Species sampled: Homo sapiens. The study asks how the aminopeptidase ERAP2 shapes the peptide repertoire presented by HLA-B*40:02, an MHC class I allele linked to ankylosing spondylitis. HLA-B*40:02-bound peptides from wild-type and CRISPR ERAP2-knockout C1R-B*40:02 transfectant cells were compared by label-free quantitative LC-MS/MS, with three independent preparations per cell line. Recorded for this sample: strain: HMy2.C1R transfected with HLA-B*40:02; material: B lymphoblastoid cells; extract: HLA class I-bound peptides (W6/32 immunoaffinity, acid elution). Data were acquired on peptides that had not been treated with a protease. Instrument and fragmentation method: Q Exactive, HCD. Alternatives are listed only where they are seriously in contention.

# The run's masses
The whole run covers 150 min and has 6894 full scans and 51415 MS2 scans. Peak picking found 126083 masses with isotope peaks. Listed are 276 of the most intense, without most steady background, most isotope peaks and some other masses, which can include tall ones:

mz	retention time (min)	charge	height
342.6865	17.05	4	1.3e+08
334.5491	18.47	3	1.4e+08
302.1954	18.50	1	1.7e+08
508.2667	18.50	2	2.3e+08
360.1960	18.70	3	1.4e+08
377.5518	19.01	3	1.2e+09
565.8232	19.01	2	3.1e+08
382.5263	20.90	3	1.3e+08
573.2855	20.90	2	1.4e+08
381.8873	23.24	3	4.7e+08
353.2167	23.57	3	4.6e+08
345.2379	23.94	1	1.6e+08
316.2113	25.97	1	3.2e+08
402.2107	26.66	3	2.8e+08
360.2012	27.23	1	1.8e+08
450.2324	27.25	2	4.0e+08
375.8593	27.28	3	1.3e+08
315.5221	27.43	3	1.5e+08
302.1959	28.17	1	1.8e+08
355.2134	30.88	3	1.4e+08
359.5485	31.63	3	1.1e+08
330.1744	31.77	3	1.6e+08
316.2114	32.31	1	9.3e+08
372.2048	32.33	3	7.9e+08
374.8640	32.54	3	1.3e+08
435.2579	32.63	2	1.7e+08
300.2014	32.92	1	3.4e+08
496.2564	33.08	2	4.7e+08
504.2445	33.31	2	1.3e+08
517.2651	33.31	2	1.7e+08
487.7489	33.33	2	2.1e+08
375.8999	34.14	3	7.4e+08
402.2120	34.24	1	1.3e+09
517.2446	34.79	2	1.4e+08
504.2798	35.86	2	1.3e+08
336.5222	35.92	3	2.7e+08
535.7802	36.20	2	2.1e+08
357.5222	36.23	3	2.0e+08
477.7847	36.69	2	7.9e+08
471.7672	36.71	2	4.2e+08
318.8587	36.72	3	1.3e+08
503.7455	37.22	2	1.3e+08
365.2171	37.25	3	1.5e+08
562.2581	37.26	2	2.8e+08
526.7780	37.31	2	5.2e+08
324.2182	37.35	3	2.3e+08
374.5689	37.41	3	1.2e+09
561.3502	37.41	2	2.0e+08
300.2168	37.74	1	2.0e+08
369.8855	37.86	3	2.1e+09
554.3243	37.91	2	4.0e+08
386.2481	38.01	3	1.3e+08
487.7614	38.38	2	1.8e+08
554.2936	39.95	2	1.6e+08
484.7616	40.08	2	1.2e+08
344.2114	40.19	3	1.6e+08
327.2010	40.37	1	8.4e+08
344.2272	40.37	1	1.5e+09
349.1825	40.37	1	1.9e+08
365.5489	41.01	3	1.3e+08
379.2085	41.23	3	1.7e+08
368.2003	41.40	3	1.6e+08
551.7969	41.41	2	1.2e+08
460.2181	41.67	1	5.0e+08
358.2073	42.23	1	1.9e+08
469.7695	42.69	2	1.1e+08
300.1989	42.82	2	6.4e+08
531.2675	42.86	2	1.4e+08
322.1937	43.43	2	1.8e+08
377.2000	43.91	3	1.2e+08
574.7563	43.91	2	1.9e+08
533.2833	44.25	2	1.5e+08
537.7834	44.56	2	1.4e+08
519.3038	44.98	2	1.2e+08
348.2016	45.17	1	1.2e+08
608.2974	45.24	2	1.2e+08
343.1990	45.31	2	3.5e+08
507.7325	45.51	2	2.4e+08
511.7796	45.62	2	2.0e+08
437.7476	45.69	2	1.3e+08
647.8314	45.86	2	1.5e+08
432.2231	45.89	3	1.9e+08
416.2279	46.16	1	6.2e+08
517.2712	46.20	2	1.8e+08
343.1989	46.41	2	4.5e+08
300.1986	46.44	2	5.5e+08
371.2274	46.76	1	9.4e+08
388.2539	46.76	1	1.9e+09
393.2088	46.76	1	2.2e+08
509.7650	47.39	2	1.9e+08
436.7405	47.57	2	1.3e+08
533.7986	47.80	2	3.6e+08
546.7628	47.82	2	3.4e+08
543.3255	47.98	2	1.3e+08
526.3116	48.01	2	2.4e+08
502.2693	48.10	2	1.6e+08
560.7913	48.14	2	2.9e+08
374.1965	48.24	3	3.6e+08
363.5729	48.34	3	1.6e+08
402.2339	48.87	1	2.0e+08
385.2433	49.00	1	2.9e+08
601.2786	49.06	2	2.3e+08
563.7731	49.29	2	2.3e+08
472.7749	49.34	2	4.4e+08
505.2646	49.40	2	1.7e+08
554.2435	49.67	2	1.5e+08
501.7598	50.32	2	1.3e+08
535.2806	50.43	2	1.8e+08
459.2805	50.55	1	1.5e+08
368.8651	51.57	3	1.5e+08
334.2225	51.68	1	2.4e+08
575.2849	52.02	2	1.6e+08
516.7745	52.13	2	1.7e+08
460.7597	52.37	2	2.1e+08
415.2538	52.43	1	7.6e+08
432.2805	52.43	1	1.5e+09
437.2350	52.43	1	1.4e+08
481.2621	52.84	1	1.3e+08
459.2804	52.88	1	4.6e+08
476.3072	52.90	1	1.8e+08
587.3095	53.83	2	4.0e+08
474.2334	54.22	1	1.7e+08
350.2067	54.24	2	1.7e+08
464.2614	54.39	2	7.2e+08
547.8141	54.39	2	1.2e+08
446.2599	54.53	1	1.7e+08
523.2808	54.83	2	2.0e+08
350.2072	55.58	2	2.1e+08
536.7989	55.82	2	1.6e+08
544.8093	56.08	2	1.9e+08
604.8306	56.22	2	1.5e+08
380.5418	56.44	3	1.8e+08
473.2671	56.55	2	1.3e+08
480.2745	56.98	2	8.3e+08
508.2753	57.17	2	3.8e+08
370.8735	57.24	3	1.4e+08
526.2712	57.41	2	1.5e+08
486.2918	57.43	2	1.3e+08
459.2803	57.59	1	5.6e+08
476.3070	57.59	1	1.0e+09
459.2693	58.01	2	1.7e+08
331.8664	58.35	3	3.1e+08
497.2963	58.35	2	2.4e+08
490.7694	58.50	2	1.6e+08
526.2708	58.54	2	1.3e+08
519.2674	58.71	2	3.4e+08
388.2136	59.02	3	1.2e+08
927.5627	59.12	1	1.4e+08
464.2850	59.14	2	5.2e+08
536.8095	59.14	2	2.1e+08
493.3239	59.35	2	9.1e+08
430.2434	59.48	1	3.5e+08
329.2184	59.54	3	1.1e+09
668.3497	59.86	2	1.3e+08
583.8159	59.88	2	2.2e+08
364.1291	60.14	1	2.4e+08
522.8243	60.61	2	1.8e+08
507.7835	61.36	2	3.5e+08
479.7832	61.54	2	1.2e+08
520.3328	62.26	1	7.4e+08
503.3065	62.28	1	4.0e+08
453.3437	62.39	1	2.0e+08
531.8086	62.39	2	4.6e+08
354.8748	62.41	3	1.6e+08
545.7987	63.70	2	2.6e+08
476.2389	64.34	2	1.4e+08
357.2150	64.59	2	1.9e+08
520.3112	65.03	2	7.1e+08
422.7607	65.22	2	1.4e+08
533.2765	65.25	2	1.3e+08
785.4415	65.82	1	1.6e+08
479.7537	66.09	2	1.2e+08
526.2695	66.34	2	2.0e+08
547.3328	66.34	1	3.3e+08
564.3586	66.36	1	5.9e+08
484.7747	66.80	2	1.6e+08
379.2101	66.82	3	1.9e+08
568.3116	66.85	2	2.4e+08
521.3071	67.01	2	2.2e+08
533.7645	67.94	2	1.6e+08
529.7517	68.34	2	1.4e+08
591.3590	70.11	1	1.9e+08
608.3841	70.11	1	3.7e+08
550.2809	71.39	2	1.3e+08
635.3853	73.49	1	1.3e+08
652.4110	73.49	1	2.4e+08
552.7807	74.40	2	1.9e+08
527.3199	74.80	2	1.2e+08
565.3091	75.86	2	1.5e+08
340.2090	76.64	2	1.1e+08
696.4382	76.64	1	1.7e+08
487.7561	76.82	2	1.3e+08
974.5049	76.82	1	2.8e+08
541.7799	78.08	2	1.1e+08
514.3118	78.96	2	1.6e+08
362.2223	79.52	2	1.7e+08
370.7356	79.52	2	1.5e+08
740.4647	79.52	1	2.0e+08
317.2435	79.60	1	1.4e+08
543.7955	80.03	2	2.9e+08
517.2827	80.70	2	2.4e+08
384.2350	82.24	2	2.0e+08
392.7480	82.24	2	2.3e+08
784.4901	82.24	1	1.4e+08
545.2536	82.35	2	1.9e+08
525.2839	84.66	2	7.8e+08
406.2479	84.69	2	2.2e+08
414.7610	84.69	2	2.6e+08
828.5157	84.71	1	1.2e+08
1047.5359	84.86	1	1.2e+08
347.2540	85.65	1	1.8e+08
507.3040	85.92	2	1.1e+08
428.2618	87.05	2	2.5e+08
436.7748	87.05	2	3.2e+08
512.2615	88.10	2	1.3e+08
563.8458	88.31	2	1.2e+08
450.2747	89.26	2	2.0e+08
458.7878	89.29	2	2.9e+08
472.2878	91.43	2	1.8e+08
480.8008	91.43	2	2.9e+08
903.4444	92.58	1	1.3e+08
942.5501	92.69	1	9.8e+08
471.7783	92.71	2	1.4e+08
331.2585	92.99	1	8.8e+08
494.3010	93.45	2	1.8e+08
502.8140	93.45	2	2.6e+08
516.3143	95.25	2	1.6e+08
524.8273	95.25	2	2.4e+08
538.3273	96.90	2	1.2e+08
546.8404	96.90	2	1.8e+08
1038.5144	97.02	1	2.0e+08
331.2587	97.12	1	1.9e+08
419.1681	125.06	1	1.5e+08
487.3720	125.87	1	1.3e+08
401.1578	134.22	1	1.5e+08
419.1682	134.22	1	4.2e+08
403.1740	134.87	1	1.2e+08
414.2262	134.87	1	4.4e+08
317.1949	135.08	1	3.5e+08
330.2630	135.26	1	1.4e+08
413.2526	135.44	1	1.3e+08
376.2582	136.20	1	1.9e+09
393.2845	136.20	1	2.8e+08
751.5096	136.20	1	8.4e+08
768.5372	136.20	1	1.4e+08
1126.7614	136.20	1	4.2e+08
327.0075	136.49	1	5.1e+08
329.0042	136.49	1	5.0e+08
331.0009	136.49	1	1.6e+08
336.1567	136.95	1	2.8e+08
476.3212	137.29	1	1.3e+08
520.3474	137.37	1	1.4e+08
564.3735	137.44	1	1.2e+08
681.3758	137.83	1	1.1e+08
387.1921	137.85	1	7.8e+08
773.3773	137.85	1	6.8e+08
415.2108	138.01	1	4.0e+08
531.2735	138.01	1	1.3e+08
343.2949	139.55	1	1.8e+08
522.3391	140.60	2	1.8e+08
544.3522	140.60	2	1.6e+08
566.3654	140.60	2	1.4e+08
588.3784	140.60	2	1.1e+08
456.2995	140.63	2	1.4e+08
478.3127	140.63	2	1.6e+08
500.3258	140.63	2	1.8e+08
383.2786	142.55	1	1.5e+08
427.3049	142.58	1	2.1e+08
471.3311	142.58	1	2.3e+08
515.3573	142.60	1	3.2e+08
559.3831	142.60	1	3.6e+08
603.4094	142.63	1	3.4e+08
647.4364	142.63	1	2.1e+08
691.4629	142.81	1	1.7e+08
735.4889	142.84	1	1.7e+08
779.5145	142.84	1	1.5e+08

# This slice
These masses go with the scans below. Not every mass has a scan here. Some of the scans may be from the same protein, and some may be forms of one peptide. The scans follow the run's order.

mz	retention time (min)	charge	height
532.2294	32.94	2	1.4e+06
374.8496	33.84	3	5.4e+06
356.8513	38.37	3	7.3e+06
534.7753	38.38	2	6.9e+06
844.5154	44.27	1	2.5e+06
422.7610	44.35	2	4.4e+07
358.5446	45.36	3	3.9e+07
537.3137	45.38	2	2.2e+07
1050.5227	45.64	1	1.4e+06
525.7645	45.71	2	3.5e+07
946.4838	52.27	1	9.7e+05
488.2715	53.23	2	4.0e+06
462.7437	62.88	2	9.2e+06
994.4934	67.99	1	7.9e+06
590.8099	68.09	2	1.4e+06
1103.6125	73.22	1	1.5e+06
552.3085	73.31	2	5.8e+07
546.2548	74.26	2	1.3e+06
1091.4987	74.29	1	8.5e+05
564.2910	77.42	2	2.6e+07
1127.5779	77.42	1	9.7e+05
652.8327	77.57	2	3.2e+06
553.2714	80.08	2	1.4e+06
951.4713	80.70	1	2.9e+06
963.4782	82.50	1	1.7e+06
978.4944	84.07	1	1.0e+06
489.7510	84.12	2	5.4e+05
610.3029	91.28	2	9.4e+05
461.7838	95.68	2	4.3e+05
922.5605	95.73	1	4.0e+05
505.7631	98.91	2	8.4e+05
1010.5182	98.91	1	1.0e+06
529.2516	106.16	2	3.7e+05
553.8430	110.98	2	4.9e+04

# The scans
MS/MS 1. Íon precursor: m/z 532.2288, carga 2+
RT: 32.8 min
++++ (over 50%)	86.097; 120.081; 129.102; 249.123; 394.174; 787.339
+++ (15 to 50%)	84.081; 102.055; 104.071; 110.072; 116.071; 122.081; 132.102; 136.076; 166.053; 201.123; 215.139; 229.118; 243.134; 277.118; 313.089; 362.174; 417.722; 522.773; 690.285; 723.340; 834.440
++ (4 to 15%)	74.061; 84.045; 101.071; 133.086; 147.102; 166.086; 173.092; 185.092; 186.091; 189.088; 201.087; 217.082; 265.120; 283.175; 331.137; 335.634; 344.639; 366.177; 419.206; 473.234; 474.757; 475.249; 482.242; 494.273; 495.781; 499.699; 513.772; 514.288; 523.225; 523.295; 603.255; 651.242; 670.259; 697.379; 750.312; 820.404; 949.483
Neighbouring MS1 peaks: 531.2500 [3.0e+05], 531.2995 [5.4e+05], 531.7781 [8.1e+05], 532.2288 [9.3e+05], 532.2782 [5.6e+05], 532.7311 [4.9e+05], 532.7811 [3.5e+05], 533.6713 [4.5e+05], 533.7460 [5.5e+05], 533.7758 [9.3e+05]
Top hit: FEPSNSHM[Oxidation]V
Assignment confidence: near certain
Matched peaks:
y2: 265.120
y5: 603.255
y6: 690.285
y7: 787.339
y7²⁺: 394.174
b2: 277.118
y2-CH4SO: 201.123
y7-CH4SO: 723.340
y7-CH4SO²⁺: 362.174
a2: 249.123
precursor-H2O²⁺: 523.225
int(PSNSHM[Oxidation]): 670.259
imm E-H2O: 84.045
imm E: 102.055
imm H: 110.072
imm F: 120.081

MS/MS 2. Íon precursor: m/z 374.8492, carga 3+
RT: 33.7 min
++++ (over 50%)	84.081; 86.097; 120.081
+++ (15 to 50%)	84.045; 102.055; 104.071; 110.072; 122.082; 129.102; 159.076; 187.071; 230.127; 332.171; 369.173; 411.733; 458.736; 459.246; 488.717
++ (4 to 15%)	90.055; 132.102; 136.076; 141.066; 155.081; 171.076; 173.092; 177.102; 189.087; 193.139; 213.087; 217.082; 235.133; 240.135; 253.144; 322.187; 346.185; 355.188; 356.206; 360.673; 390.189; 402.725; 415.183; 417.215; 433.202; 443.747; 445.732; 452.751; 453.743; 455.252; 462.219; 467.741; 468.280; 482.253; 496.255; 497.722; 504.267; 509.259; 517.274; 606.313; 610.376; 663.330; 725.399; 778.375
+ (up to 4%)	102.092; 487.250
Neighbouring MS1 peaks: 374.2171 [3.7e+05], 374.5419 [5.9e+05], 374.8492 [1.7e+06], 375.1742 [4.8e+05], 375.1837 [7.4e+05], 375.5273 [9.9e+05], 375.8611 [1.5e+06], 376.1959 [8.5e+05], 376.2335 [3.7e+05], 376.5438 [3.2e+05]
Top hit: KESDGFHRF
Assignment confidence: near certain
Matched peaks:
y2: 322.187
y3: 459.246
y3²⁺: 230.127
y4: 606.313
y5: 663.330
y5²⁺: 332.171
y7²⁺: 433.202
y8²⁺: 497.722
b3²⁺: 173.092
y8-H2O²⁺: 488.717
b2-H2O: 240.135
precursor-NH3³⁺: 369.173
imm E-H2O: 84.045
imm K-NH3: 84.081
imm E: 102.055
imm H: 110.072
imm F: 120.081

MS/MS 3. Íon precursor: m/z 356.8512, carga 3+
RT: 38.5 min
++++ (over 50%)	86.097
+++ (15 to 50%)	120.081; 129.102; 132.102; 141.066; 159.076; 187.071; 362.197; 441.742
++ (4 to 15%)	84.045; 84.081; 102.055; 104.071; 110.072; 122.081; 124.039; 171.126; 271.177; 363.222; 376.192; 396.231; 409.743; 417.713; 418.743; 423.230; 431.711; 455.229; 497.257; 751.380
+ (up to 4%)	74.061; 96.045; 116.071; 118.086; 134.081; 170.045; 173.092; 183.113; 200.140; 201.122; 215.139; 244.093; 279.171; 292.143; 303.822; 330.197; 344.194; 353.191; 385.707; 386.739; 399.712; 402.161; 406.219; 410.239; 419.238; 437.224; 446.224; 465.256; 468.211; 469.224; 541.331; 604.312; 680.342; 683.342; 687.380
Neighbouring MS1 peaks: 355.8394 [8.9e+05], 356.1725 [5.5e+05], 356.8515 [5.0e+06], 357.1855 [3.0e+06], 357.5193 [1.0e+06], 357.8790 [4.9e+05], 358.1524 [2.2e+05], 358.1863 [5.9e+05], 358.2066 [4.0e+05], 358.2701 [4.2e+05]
Top hit: GEAKKM[Oxidation]EFL
Assignment confidence: near certain
Matched peaks:
y1: 132.102
y2: 279.171
y5: 683.342
y6²⁺: 406.219
y7²⁺: 441.742
b2: 187.071
b8²⁺: 469.224
y7-CH4SO²⁺: 409.743
y8-H2O²⁺: 497.257
a2: 159.076
int(AK): 200.140
imm E-H2O: 84.045
imm K-NH3: 84.081
imm L/I: 86.097
imm E: 102.055
imm F: 120.081

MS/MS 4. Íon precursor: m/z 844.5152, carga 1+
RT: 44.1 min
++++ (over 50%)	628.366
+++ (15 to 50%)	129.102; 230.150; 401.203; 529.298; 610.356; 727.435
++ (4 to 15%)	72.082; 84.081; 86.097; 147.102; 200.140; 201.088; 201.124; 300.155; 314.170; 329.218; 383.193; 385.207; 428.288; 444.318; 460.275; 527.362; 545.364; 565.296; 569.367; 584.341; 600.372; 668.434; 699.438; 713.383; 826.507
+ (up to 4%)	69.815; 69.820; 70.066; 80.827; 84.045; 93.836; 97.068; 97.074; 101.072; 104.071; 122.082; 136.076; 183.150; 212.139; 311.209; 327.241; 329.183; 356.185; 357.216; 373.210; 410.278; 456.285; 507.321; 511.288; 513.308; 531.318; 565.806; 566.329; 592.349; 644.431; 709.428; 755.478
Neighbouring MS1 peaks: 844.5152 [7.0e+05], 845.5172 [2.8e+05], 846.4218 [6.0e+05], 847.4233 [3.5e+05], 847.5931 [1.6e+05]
Top hit: AEVTKVVV
Assignment confidence: near certain
Matched peaks:
y4: 444.318
y5: 545.364
y6: 644.431
b2: 201.088
b3: 300.155
b4: 401.203
b5: 529.298
b6: 628.366
b7: 727.435
b4-H2O: 383.193
b5-H2O: 511.288
b6-H2O: 610.356
b7-H2O: 709.428
a4: 373.210
a6: 600.372
a7: 699.438
precursor-H2O: 826.507
int(VT): 201.124
int(TK-H2O): 212.139
int(TK): 230.150
int(VTK-H2O): 311.209
int(KVV): 327.241
int(VTK): 329.218
int(VTKV): 428.288
imm V: 72.082
imm E-H2O: 84.045
imm K-NH3: 84.081

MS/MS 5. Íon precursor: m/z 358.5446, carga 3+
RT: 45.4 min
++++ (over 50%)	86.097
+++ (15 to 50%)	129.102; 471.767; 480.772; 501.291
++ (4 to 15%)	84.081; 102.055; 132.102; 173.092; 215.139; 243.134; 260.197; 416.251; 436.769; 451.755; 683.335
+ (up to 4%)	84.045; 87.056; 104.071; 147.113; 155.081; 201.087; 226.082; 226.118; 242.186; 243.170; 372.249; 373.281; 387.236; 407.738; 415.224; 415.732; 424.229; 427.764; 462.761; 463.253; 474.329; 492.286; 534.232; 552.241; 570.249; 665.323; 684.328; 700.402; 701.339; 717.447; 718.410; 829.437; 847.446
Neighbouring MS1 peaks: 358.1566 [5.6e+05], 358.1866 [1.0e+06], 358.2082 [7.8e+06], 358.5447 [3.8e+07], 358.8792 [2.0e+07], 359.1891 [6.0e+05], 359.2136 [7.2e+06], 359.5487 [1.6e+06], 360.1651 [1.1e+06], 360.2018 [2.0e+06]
Top hit: LENDKTIKL
Assignment confidence: near certain
Matched peaks:
y1: 132.102
y2: 260.197
y3: 373.281
y4: 474.329
y6: 717.447
y7²⁺: 416.251
y8²⁺: 480.772
b2: 243.134
b8²⁺: 471.767
y2-H2O: 242.186
y2-NH3: 243.170
y7-NH3²⁺: 407.738
b6-H2O: 683.335
b8-H2O²⁺: 462.761
b8-NH3²⁺: 463.253
a2: 215.139
imm E-H2O: 84.045
imm K-NH3: 84.081
imm L/I: 86.097
imm N: 87.056
imm E: 102.055

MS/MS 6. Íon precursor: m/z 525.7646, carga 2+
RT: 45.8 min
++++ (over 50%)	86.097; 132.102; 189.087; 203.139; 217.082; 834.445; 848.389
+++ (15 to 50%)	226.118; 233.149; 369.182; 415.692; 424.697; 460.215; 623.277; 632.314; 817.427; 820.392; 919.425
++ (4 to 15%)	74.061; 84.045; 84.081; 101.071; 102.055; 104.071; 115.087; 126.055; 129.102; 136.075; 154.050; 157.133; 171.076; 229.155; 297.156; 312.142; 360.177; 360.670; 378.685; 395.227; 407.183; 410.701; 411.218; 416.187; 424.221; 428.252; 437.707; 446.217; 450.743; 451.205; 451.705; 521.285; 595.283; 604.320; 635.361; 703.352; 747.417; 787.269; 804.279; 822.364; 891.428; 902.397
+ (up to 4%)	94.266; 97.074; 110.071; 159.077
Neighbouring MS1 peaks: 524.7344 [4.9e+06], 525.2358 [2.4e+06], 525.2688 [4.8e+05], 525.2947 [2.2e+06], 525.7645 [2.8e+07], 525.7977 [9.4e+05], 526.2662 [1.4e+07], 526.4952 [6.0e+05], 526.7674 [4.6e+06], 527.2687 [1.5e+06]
Top hit: SESRYPQAL
Assignment confidence: near certain
Matched peaks:
y1: 132.102
y2: 203.139
y4: 428.252
y6: 747.417
y7: 834.445
b2: 217.082
b4: 460.215
b5: 623.277
b5²⁺: 312.142
b6²⁺: 360.670
b7: 848.389
b7²⁺: 424.697
b8: 919.425
y7-NH3: 817.427
b7-H2O²⁺: 415.692
b7-NH3²⁺: 416.187
b8-NH3: 902.397
b8-NH3²⁺: 451.705
a2: 189.087
a5: 595.283
a7: 820.392
a8: 891.428
int(PQ): 226.118
int(PQA): 297.156
imm E-H2O: 84.045
imm L/I: 86.097
imm Q: 101.071
imm E: 102.055
imm Y: 136.075

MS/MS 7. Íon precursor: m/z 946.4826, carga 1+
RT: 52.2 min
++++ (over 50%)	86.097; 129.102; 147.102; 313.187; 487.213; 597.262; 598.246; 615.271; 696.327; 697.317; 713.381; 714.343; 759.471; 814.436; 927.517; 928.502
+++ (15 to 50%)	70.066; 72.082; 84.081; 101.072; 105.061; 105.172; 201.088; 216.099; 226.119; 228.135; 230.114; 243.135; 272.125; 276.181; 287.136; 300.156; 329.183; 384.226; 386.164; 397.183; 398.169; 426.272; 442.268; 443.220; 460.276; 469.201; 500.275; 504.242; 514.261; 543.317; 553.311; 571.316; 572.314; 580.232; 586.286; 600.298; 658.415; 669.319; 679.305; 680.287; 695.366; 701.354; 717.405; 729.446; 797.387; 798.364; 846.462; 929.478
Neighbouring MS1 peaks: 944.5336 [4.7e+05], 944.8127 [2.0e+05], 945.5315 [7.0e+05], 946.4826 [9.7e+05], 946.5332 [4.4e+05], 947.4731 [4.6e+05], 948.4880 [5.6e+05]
Top hit: AEANTQVTL
Assignment confidence: very likely
Matched peaks:
y4: 460.276
b2: 201.088
b3: 272.125
b4: 386.164
b5: 487.213
b6: 615.271
b7: 714.343
y4-H2O: 442.268
y5-H2O: 543.317
b5-H2O: 469.201
b6-H2O: 597.262
b6-NH3: 598.246
b7-H2O: 696.327
b7-NH3: 697.317
b8-H2O: 797.387
b8-NH3: 798.364
int(ANT): 287.136
int(TQV): 329.183
imm V: 72.082
imm L/I: 86.097
imm Q: 101.072

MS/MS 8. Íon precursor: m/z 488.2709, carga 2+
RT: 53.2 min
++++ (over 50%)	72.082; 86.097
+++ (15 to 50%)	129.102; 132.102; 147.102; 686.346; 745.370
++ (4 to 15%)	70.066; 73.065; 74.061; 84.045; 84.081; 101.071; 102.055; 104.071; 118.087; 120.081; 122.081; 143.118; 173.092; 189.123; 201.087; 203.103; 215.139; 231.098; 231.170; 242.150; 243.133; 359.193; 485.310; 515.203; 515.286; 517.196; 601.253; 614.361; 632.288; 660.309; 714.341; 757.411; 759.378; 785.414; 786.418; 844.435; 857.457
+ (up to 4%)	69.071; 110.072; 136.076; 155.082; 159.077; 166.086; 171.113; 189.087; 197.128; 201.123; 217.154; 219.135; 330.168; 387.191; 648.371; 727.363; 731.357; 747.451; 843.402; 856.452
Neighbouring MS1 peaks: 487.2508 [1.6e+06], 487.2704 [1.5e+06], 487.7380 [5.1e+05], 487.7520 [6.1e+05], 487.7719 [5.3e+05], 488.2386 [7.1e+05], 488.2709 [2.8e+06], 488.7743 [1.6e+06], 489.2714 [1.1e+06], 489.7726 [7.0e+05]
Top hit: TEKSADIVI
Assignment confidence: likely
Also possible: TEKDASLVI - long shot
More than one peptide fits the precursor and some of the fragments.
Matched peaks under the best match:
y1: 132.102
y2: 231.170
b2: 231.098
b3: 359.193
b6: 632.288
b7: 745.370
b8: 844.435
y8-NH3: 857.457
b7-H2O: 727.363
a1: 74.061
a2: 203.103
int(SA): 159.077
imm V: 72.082
imm E-H2O: 84.045
imm K-NH3: 84.081
imm L/I: 86.097
imm E: 102.055

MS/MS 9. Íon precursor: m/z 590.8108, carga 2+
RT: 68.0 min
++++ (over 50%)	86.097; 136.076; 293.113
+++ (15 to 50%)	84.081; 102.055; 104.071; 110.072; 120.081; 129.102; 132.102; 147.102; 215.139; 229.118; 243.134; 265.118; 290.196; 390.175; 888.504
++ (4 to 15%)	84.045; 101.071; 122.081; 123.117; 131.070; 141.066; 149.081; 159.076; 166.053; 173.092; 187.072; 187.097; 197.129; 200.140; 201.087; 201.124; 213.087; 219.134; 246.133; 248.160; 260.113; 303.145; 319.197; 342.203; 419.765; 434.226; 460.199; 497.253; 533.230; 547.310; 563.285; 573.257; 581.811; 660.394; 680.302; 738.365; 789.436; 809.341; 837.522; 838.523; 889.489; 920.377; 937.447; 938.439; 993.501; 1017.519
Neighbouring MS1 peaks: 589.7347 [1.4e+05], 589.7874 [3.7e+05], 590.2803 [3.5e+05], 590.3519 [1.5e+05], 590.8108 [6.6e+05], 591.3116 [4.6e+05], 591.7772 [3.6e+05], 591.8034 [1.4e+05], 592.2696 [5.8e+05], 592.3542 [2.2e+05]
Top hit: YEVEILDAKT
Assignment confidence: near certain
Matched peaks:
y2: 248.160
y3: 319.197
y4: 434.226
y5: 547.310
y6: 660.394
y7: 789.436
y8: 888.504
b2: 293.113
y1-H2O: 102.055
a2: 265.118
int(VEI): 342.203
imm E-H2O: 84.045
imm K-NH3: 84.081
imm L/I: 86.097
imm Y: 136.076

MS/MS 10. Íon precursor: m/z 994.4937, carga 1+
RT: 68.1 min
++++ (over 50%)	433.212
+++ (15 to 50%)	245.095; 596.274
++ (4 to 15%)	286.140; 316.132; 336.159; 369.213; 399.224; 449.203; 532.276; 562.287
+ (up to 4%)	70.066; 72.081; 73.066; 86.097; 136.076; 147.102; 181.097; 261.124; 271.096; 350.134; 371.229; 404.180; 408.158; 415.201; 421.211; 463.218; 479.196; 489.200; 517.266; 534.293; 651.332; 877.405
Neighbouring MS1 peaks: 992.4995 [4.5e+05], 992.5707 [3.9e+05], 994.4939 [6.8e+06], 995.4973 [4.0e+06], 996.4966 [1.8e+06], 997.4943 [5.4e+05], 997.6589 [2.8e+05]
Top hit: ADVIYPM[Oxidation]AV
Assignment confidence: near certain
Matched peaks:
y3: 336.159
y4: 433.212
y5: 596.274
b3: 286.140
b4: 399.224
b5: 562.287
b8: 877.405
y4-CH4SO: 369.213
y4-H2O: 415.201
y5-CH4SO: 532.276
a4: 371.229
a5: 534.293
int(PM[Oxidation]): 245.095
int(YP): 261.124
int(PM[Oxidation]A): 316.132
int(YPM[Oxidation]): 408.158
int(YPM[Oxidation]A): 479.196
imm P: 70.066
imm V: 72.081
imm L/I: 86.097
imm Y: 136.076

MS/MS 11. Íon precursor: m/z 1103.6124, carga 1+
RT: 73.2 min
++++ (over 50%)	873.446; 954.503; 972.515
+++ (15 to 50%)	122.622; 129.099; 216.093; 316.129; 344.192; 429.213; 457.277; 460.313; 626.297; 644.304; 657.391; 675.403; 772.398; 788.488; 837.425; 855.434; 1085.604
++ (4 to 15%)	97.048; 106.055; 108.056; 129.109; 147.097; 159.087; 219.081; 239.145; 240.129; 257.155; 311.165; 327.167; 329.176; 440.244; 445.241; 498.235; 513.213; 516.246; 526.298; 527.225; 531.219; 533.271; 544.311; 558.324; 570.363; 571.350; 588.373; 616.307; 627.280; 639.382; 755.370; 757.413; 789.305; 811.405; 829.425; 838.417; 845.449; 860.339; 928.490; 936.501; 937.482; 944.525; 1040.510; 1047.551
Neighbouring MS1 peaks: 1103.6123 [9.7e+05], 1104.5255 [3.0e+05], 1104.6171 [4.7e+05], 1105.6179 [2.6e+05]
Top hit: WEISQKTVL
Assignment confidence: near certain
Matched peaks:
y4: 460.313
y5: 588.373
y6: 675.403
y7: 788.488
b2: 316.129
b3: 429.213
b4: 516.246
b5: 644.304
b6: 772.398
b7: 873.446
b8: 972.515
y5-H2O: 570.363
y5-NH3: 571.350
y6-H2O: 657.391
b4-H2O: 498.235
b5-H2O: 626.297
b5-NH3: 627.280
b6-NH3: 755.370
b7-H2O: 855.434
b8-H2O: 954.503
a5: 616.307
a7: 845.449
a8: 944.525
precursor-H2O: 1085.604
int(SQK): 344.192
int(SQKT): 445.241
int(ISQK): 457.277

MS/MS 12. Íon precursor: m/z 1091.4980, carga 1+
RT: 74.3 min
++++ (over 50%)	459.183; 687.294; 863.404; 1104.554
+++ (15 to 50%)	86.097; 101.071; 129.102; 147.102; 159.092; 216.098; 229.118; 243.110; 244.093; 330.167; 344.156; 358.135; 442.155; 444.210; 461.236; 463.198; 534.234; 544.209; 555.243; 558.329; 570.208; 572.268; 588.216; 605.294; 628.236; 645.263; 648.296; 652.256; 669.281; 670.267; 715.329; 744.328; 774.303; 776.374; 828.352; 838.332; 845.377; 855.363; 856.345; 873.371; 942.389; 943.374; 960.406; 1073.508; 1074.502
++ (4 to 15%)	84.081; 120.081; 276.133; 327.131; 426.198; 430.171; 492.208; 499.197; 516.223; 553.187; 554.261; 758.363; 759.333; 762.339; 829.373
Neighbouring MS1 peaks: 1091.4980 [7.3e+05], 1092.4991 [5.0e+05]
Top hit: VETNQDWSL
Assignment confidence: near certain
Matched peaks:
y5: 648.296
y6: 762.339
b2: 229.118
b3: 330.167
b4: 444.210
b5: 572.268
b6: 687.294
b7: 873.371
b8: 960.406
y6-H2O: 744.328
y7-H2O: 845.377
b4-H2O: 426.198
b5-H2O: 554.261
b5-NH3: 555.243
b6-H2O: 669.281
b6-NH3: 670.267
b7-H2O: 855.363
b7-NH3: 856.345
b8-H2O: 942.389
b8-NH3: 943.374
int(TN): 216.098
int(NQ): 243.110
int(QD): 244.093
int(TNQ): 344.156
int(NQD): 358.135
int(QDW): 430.171
int(TNQD): 459.183
imm L/I: 86.097
imm Q: 101.071
imm W: 159.092

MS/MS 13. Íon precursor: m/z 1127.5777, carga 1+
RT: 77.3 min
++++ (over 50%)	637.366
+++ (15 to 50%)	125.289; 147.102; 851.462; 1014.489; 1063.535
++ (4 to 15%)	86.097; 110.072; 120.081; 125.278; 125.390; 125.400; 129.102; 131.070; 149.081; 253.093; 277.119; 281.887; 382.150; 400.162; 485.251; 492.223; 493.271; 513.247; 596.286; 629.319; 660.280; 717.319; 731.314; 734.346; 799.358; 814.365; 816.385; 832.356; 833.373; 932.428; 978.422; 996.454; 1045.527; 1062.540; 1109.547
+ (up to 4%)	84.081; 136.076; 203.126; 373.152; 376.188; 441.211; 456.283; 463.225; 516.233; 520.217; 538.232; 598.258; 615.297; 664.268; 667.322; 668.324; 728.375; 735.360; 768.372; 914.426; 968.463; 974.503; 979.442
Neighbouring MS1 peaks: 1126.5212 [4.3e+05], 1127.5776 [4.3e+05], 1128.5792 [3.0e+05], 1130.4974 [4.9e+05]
Top hit: FEVDSRVYL
Assignment confidence: near certain
Matched peaks:
y5: 637.366
y7: 851.462
b2: 277.119
b3: 376.188
b6: 734.346
y6-NH3: 735.360
b6-NH3: 717.319
b7-NH3: 816.385
imm L/I: 86.097
imm F: 120.081
imm Y: 136.076

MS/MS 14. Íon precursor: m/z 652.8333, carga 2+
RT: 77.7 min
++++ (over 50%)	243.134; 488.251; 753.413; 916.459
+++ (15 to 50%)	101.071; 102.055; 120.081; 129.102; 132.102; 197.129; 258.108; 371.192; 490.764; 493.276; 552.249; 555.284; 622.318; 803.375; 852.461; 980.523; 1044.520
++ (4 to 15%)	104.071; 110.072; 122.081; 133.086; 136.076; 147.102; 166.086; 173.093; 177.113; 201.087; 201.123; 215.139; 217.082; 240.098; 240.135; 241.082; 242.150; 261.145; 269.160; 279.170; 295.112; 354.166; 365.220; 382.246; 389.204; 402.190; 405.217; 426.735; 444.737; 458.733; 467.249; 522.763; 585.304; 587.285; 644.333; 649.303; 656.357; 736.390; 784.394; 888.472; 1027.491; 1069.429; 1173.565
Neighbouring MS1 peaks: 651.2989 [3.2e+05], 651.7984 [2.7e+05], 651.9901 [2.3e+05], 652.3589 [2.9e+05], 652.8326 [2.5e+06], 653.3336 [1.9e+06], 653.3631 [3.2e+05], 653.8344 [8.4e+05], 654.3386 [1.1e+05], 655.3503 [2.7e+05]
Top hit: KEFM[Oxidation]PPGLQEL
Assignment confidence: near certain
Matched peaks:
y1: 132.102
y2: 261.145
y3: 389.204
y6: 656.357
y7: 753.413
b3: 405.217
b4: 552.249
b5: 649.303
b7: 803.375
b7²⁺: 402.190
b8: 916.459
b8²⁺: 458.733
b9: 1044.520
b9²⁺: 522.763
b10: 1173.565
b10²⁺: 587.285
y2-H2O: 243.134
y3-H2O: 371.192
y7-NH3: 736.390
b2-H2O: 240.135
b4-CH4SO: 488.251
b5-CH4SO: 585.304
b8-CH4SO: 852.461
b9-CH4SO: 980.523
b9-NH3: 1027.491
int(QE-H2O): 240.098
int(LQ): 242.150
int(QE): 258.108
int(FM[Oxidation]): 295.112
int(PPGL): 365.220
int(PPGLQ): 493.276
int(PPGLQE): 622.318
imm Q: 101.071
imm E: 102.055
imm F: 120.081

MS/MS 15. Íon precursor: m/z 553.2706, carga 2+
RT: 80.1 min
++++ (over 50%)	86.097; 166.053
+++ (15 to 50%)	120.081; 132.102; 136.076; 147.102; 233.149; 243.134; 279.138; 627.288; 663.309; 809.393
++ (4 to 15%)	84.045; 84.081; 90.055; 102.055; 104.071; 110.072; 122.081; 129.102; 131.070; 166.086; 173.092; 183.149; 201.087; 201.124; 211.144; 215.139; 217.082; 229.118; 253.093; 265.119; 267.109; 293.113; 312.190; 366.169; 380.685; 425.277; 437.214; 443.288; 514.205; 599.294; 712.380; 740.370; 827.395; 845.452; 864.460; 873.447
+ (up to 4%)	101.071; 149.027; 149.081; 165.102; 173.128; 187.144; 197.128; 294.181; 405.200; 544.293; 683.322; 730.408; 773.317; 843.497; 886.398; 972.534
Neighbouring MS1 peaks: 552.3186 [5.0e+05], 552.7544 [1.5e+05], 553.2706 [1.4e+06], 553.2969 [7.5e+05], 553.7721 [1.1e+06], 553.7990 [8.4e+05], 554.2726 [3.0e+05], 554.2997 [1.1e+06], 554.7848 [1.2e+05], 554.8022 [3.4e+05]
Top hit: HDFNLISIM[Oxidation]
Assignment confidence: near certain
Matched peaks:
y1: 166.053
y2: 279.138
y3: 366.169
b2: 253.093
b4: 514.205
b5: 627.288
b6: 740.370
y1-CH4SO: 102.055
y2-CH4SO: 215.139
b7-H2O: 809.393
b7-H2O²⁺: 405.200
a5: 599.294
a6: 712.380
int(IS-CO): 173.128
int(IS): 201.124
imm L/I: 86.097
imm H: 110.072
imm F: 120.081

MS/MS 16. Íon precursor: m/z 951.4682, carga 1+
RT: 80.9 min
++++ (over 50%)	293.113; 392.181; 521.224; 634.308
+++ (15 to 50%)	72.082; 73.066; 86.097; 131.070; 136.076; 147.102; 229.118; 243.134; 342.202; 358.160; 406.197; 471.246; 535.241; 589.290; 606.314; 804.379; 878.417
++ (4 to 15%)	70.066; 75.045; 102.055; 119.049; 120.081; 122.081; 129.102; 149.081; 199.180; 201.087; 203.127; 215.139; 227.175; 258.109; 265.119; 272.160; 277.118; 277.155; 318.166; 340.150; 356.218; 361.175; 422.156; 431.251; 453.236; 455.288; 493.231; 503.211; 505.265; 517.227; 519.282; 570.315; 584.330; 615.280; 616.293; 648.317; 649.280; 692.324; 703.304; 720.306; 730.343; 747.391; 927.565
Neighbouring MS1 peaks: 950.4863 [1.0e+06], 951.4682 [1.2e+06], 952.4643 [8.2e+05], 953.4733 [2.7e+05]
Compared with scan 9, the neutral mass is about 229.15 Da lighter. Shared peaks include that scan's b2. Moved by the same mass: scan 9's y5 to 318.166 (y3 here), y6 to 431.251 (y4 here).
Top hit: YEVEILDA
Assignment confidence: near certain
Matched peaks:
y3: 318.166
y4: 431.251
b2: 293.113
b3: 392.181
b4: 521.224
b5: 634.308
b6: 747.391
b4-H2O: 503.211
b5-H2O: 616.293
a2: 265.119
a4: 493.231
a5: 606.314
int(EVE-H2O): 340.150
int(VEI): 342.202
int(EIL): 356.218
int(EVE): 358.160
int(VEIL): 455.288
int(EVEI): 471.246
imm V: 72.082
imm L/I: 86.097
imm E: 102.055
imm Y: 136.076

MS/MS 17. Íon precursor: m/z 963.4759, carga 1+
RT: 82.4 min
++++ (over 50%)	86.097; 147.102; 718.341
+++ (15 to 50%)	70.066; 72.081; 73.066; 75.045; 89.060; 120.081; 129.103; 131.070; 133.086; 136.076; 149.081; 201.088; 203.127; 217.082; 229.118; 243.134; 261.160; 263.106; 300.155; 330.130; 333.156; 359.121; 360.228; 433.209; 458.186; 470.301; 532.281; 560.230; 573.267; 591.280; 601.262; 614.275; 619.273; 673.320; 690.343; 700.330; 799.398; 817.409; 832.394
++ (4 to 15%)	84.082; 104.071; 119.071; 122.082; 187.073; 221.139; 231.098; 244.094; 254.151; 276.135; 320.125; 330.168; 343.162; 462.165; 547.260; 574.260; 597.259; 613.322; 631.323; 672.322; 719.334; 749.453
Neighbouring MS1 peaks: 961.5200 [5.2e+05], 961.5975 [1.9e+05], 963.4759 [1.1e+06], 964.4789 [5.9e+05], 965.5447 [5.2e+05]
Top hit: AEEVNAFAL
Assignment confidence: likely
Also possible: FLPSEGSNL - long shot
More than one peptide fits the precursor and some of the fragments.
Matched peaks under the best match:
b2: 201.088
b3: 330.130
b6: 614.275
b8: 832.394
b6-NH3: 597.259
imm V: 72.081
imm L/I: 86.097
imm F: 120.081

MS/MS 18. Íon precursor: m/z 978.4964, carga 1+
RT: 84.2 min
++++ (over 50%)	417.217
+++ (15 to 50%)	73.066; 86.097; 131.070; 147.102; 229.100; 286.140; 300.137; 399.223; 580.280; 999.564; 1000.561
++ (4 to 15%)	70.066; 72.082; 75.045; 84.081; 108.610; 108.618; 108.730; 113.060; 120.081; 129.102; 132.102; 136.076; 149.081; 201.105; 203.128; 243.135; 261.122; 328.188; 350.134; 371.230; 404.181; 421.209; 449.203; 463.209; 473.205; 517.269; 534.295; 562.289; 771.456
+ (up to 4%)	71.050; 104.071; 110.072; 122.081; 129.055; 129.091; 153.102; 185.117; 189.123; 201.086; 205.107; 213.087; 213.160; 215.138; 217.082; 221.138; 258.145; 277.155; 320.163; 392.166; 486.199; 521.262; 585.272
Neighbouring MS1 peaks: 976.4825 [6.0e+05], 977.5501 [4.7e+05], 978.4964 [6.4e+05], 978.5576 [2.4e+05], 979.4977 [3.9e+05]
Relative to scan 10, this peptide measures about 16.00 Da lighter. Shared peaks include that scan's b3, b4 and b5. Shifted by that mass: that scan's y3 to 320.163, y4 to 417.217, y5 to 580.280.
Top hit: ADVIYPMAV
Assignment confidence: near certain
Matched peaks:
y2: 189.123
y3: 320.163
y4: 417.217
y5: 580.280
b3: 286.140
b4: 399.223
b5: 562.289
a3: 258.145
a4: 371.230
a5: 534.295
int(PMA): 300.137
int(DVI): 328.188
int(YPM): 392.166
imm P: 70.066
imm V: 72.082
imm L/I: 86.097
imm Y: 136.076

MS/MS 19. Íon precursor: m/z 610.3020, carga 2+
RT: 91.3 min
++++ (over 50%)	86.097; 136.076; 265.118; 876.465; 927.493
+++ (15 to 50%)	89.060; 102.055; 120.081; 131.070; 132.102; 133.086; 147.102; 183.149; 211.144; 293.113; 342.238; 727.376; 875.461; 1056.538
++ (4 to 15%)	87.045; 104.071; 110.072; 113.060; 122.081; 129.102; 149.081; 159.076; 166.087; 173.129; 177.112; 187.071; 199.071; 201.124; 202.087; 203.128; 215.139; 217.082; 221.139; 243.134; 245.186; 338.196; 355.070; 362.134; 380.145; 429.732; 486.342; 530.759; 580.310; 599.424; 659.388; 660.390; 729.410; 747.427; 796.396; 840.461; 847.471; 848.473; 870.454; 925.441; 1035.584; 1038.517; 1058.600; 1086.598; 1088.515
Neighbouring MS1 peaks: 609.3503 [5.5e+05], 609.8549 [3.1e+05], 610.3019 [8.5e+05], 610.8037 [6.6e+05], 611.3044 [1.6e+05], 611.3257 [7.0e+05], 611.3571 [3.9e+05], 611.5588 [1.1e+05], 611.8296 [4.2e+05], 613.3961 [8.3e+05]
Top hit: YESLFREYL
Assignment confidence: near certain
Matched peaks:
y1: 132.102
y4: 580.310
y5: 727.376
y6: 840.461
y7: 927.493
y8: 1056.538
b2: 293.113
b3: 380.145
b6: 796.396
b7: 925.441
y8-H2O: 1038.517
b3-H2O: 362.134
a2: 265.118
int(SL-CO): 173.129
int(ES-H2O): 199.071
int(SL): 201.124
int(ES): 217.082
imm L/I: 86.097
imm E: 102.055
imm F: 120.081
imm Y: 136.076

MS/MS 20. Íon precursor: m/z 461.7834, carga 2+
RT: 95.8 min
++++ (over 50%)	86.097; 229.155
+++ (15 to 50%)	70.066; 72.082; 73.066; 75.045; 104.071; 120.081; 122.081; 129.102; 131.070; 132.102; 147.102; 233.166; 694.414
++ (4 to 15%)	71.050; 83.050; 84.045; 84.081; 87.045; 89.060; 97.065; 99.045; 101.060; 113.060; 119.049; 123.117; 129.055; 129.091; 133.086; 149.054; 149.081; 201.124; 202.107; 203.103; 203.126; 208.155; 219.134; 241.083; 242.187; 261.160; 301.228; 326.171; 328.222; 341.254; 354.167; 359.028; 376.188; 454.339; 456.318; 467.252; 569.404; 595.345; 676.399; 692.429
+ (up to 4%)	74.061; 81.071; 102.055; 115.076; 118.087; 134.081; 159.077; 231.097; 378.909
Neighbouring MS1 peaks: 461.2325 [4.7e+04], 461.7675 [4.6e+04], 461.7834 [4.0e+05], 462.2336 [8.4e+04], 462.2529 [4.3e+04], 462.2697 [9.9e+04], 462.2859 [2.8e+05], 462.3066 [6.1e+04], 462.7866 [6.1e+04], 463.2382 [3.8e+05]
Top hit: [Gln->pyro-Glu]-QEILKVPL
Assignment confidence: near certain
Matched peaks:
y1: 132.102
y2: 229.155
y3: 328.222
y4: 456.318
y5: 569.404
b2: 241.083
b3: 354.167
b4: 467.252
b5: 595.345
b6: 694.414
b6-H2O: 676.399
a1: 84.045
a3: 326.171
int(LK): 242.187
int(LKV): 341.254
int(ILKV): 454.339
imm P: 70.066
imm V: 72.082
imm K-NH3: 84.081
imm L/I: 86.097
imm E: 102.055

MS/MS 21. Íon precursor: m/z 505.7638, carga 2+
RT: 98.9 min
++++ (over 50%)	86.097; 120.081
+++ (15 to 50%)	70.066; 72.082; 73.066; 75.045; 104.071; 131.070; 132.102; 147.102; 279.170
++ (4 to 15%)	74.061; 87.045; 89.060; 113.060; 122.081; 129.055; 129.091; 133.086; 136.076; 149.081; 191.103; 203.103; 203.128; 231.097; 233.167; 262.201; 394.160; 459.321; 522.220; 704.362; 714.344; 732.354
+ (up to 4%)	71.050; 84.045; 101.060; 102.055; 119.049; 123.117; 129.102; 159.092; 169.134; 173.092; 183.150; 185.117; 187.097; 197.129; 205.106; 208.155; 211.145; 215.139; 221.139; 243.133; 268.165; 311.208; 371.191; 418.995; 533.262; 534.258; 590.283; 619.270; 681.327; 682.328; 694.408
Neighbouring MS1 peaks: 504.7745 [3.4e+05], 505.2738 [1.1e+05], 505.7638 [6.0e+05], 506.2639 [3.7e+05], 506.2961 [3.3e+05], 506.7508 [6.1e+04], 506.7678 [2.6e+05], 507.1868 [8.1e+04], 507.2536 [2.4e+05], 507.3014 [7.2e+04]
Top hit: TEYAGPLFI
Assignment confidence: near certain
Matched peaks:
y1: 132.102
y2: 279.170
b2: 231.097
b3: 394.160
b5: 522.220
b6: 619.270
b7: 732.354
b7-H2O: 714.344
a1: 74.061
a2: 203.103
a7: 704.362
int(PL-CO): 183.150
int(PL): 211.145
int(GPL): 268.165
imm P: 70.066
imm E-H2O: 84.045
imm L/I: 86.097
imm E: 102.055
imm F: 120.081
imm Y: 136.076

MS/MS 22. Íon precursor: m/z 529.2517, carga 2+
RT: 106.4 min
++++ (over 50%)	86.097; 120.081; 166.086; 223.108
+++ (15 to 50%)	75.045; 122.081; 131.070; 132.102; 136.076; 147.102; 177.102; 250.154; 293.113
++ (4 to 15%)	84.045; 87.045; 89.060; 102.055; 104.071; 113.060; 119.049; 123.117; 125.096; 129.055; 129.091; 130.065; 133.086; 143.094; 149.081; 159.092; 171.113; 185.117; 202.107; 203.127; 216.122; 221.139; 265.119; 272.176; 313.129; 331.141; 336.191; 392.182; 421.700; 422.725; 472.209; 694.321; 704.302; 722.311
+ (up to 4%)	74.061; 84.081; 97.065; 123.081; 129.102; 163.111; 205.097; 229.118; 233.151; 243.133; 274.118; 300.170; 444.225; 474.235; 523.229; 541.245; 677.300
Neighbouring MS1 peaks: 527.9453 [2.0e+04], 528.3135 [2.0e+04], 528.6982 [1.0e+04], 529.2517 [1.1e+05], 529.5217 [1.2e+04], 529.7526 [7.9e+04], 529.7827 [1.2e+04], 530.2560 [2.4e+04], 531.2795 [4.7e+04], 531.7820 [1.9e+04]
Top hit: YEVGSWIGF
Assignment confidence: near certain
Matched peaks:
y1: 166.086
y2: 223.108
y3: 336.191
b2: 293.113
b3: 392.182
b6: 722.311
y2-H2O: 205.097
b6-H2O: 704.302
a2: 265.119
a6: 694.321
int(IG): 171.113
int(EV): 229.118
int(WI-CO): 272.176
int(SW): 274.118
int(WI): 300.170
int(GSW-H2O): 313.129
int(GSW): 331.141
int(GSWI): 444.225
imm E-H2O: 84.045
imm L/I: 86.097
imm E: 102.055
imm F: 120.081
imm Y: 136.076
imm W: 159.092

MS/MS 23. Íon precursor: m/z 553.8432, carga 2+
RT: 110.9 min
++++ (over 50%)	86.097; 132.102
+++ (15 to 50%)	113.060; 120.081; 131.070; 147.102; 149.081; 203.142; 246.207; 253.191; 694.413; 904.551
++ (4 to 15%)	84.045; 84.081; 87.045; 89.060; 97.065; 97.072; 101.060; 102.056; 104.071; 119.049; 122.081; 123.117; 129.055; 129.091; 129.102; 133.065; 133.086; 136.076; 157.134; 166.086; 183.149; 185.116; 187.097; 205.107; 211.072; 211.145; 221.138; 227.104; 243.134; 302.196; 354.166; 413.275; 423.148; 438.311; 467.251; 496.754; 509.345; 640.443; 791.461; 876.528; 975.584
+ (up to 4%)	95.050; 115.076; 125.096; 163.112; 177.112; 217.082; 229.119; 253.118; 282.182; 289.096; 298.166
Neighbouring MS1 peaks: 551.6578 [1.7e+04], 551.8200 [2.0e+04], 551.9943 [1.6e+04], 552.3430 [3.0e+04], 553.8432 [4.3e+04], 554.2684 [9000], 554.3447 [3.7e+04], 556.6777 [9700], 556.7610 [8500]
Relative to scan 20, the neutral mass is about 184.12 Da heavier. Shared peaks include scan 20's b3, b4, b6 and y1. Moved by the same mass: that scan's y2 to 413.275 (y4 here), y4 to 640.443 (y6 here).
Top hit: [Gln->pyro-Glu]-QEILKVPLAL
Assignment confidence: near certain
Matched peaks:
y1: 132.102
y2: 203.142
y4: 413.275
y6: 640.443
b3: 354.166
b4: 467.251
b6: 694.413
b7: 791.461
b8: 904.551
b9: 975.584
a1: 84.045
int(PLA): 282.182
imm K-NH3: 84.081
imm L/I: 86.097
imm E: 102.056

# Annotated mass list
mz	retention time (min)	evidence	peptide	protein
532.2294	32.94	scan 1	FEPSNSHM[Oxidation]V	SUZ12
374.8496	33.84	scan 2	KESDGFHRF	PLOD2
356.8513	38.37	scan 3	GEAKKM[Oxidation]EFL	INTS11
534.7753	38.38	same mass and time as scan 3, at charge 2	GEAKKM[Oxidation]EFL	INTS11
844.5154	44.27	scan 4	AEVTKVVV	RRM1
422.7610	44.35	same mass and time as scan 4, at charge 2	AEVTKVVV	RRM1
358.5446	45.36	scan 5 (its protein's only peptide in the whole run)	LENDKTIKL	WDR5B (or a close relative) (rests on one peptide)
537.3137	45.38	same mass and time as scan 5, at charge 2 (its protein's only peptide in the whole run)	LENDKTIKL	WDR5B (or a close relative) (rests on one peptide)
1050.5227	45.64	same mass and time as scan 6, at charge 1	SESRYPQAL	MITD1
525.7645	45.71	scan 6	SESRYPQAL	MITD1
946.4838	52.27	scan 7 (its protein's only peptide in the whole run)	AEANTQVTL	OTUD3 (rests on one peptide)
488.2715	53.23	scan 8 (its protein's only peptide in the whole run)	TEKSADIVI (uncertain)	ZNF639, if the peptide is right (rests on one peptide)
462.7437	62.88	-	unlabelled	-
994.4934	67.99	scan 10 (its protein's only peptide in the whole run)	ADVIYPM[Oxidation]AV	RAE1 (rests on one peptide)
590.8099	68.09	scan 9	YEVEILDAKT	TECR
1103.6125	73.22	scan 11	WEISQKTVL	RRM1
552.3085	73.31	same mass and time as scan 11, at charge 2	WEISQKTVL	RRM1
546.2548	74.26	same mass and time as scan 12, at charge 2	VETNQDWSL	RRM1
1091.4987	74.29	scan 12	VETNQDWSL	RRM1
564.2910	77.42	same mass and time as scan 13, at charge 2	FEVDSRVYL	POLR2H
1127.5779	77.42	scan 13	FEVDSRVYL	POLR2H
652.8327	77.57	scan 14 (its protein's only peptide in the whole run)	KEFM[Oxidation]PPGLQEL	SARS1 (rests on one peptide)
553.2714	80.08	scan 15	HDFNLISIM[Oxidation]	SUZ12
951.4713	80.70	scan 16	YEVEILDA	TECR
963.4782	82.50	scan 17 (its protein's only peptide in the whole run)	AEEVNAFAL (uncertain)	CENPT, if the peptide is right (rests on one peptide)
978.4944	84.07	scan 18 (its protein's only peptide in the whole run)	ADVIYPMAV	RAE1 (rests on one peptide)
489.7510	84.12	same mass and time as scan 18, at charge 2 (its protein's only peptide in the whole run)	ADVIYPMAV	RAE1 (rests on one peptide)
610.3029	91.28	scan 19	YESLFREYL	MITD1
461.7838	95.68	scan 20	[Gln->pyro-Glu]-QEILKVPL	DEPDC1B
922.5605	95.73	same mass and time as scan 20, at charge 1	[Gln->pyro-Glu]-QEILKVPL	DEPDC1B
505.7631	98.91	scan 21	TEYAGPLFI	TECR
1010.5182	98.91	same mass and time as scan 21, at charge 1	TEYAGPLFI	TECR
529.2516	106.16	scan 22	YEVGSWIGF	TECR
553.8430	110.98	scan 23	[Gln->pyro-Glu]-QEILKVPLAL	DEPDC1B

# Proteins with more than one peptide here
- Scans 1 and 15: 2 peptides of Polycomb protein SUZ12 (SUZ12, Q15022). These scans cover residues 237-245 and 664-672 of its 739 residues.
- Scans 4, 11 and 12: 3 peptides of Ribonucleoside-diphosphate reductase large subunit (RRM1, P23921). These scans cover residues 342-350, 467-474 and 684-692 of its 792 residues.
- Scans 6 and 19: 2 peptides of MIT domain-containing protein 1 (MITD1, Q8WV92). These scans cover residues 27-35 and 103-111 of its 249 residues.
- Scans 9, 16, 21 and 22: 4 peptides of Very-long-chain enoyl-CoA reductase (TECR, Q9NZ01). These scans cover residues 4-13, 93-101 and 250-258 of its 308 residues.
- Scans 20 and 23: 2 peptides of DEP domain-containing protein 1B (DEPDC1B, Q8WUY9). These scans cover residues 390-399 of its 529 residues.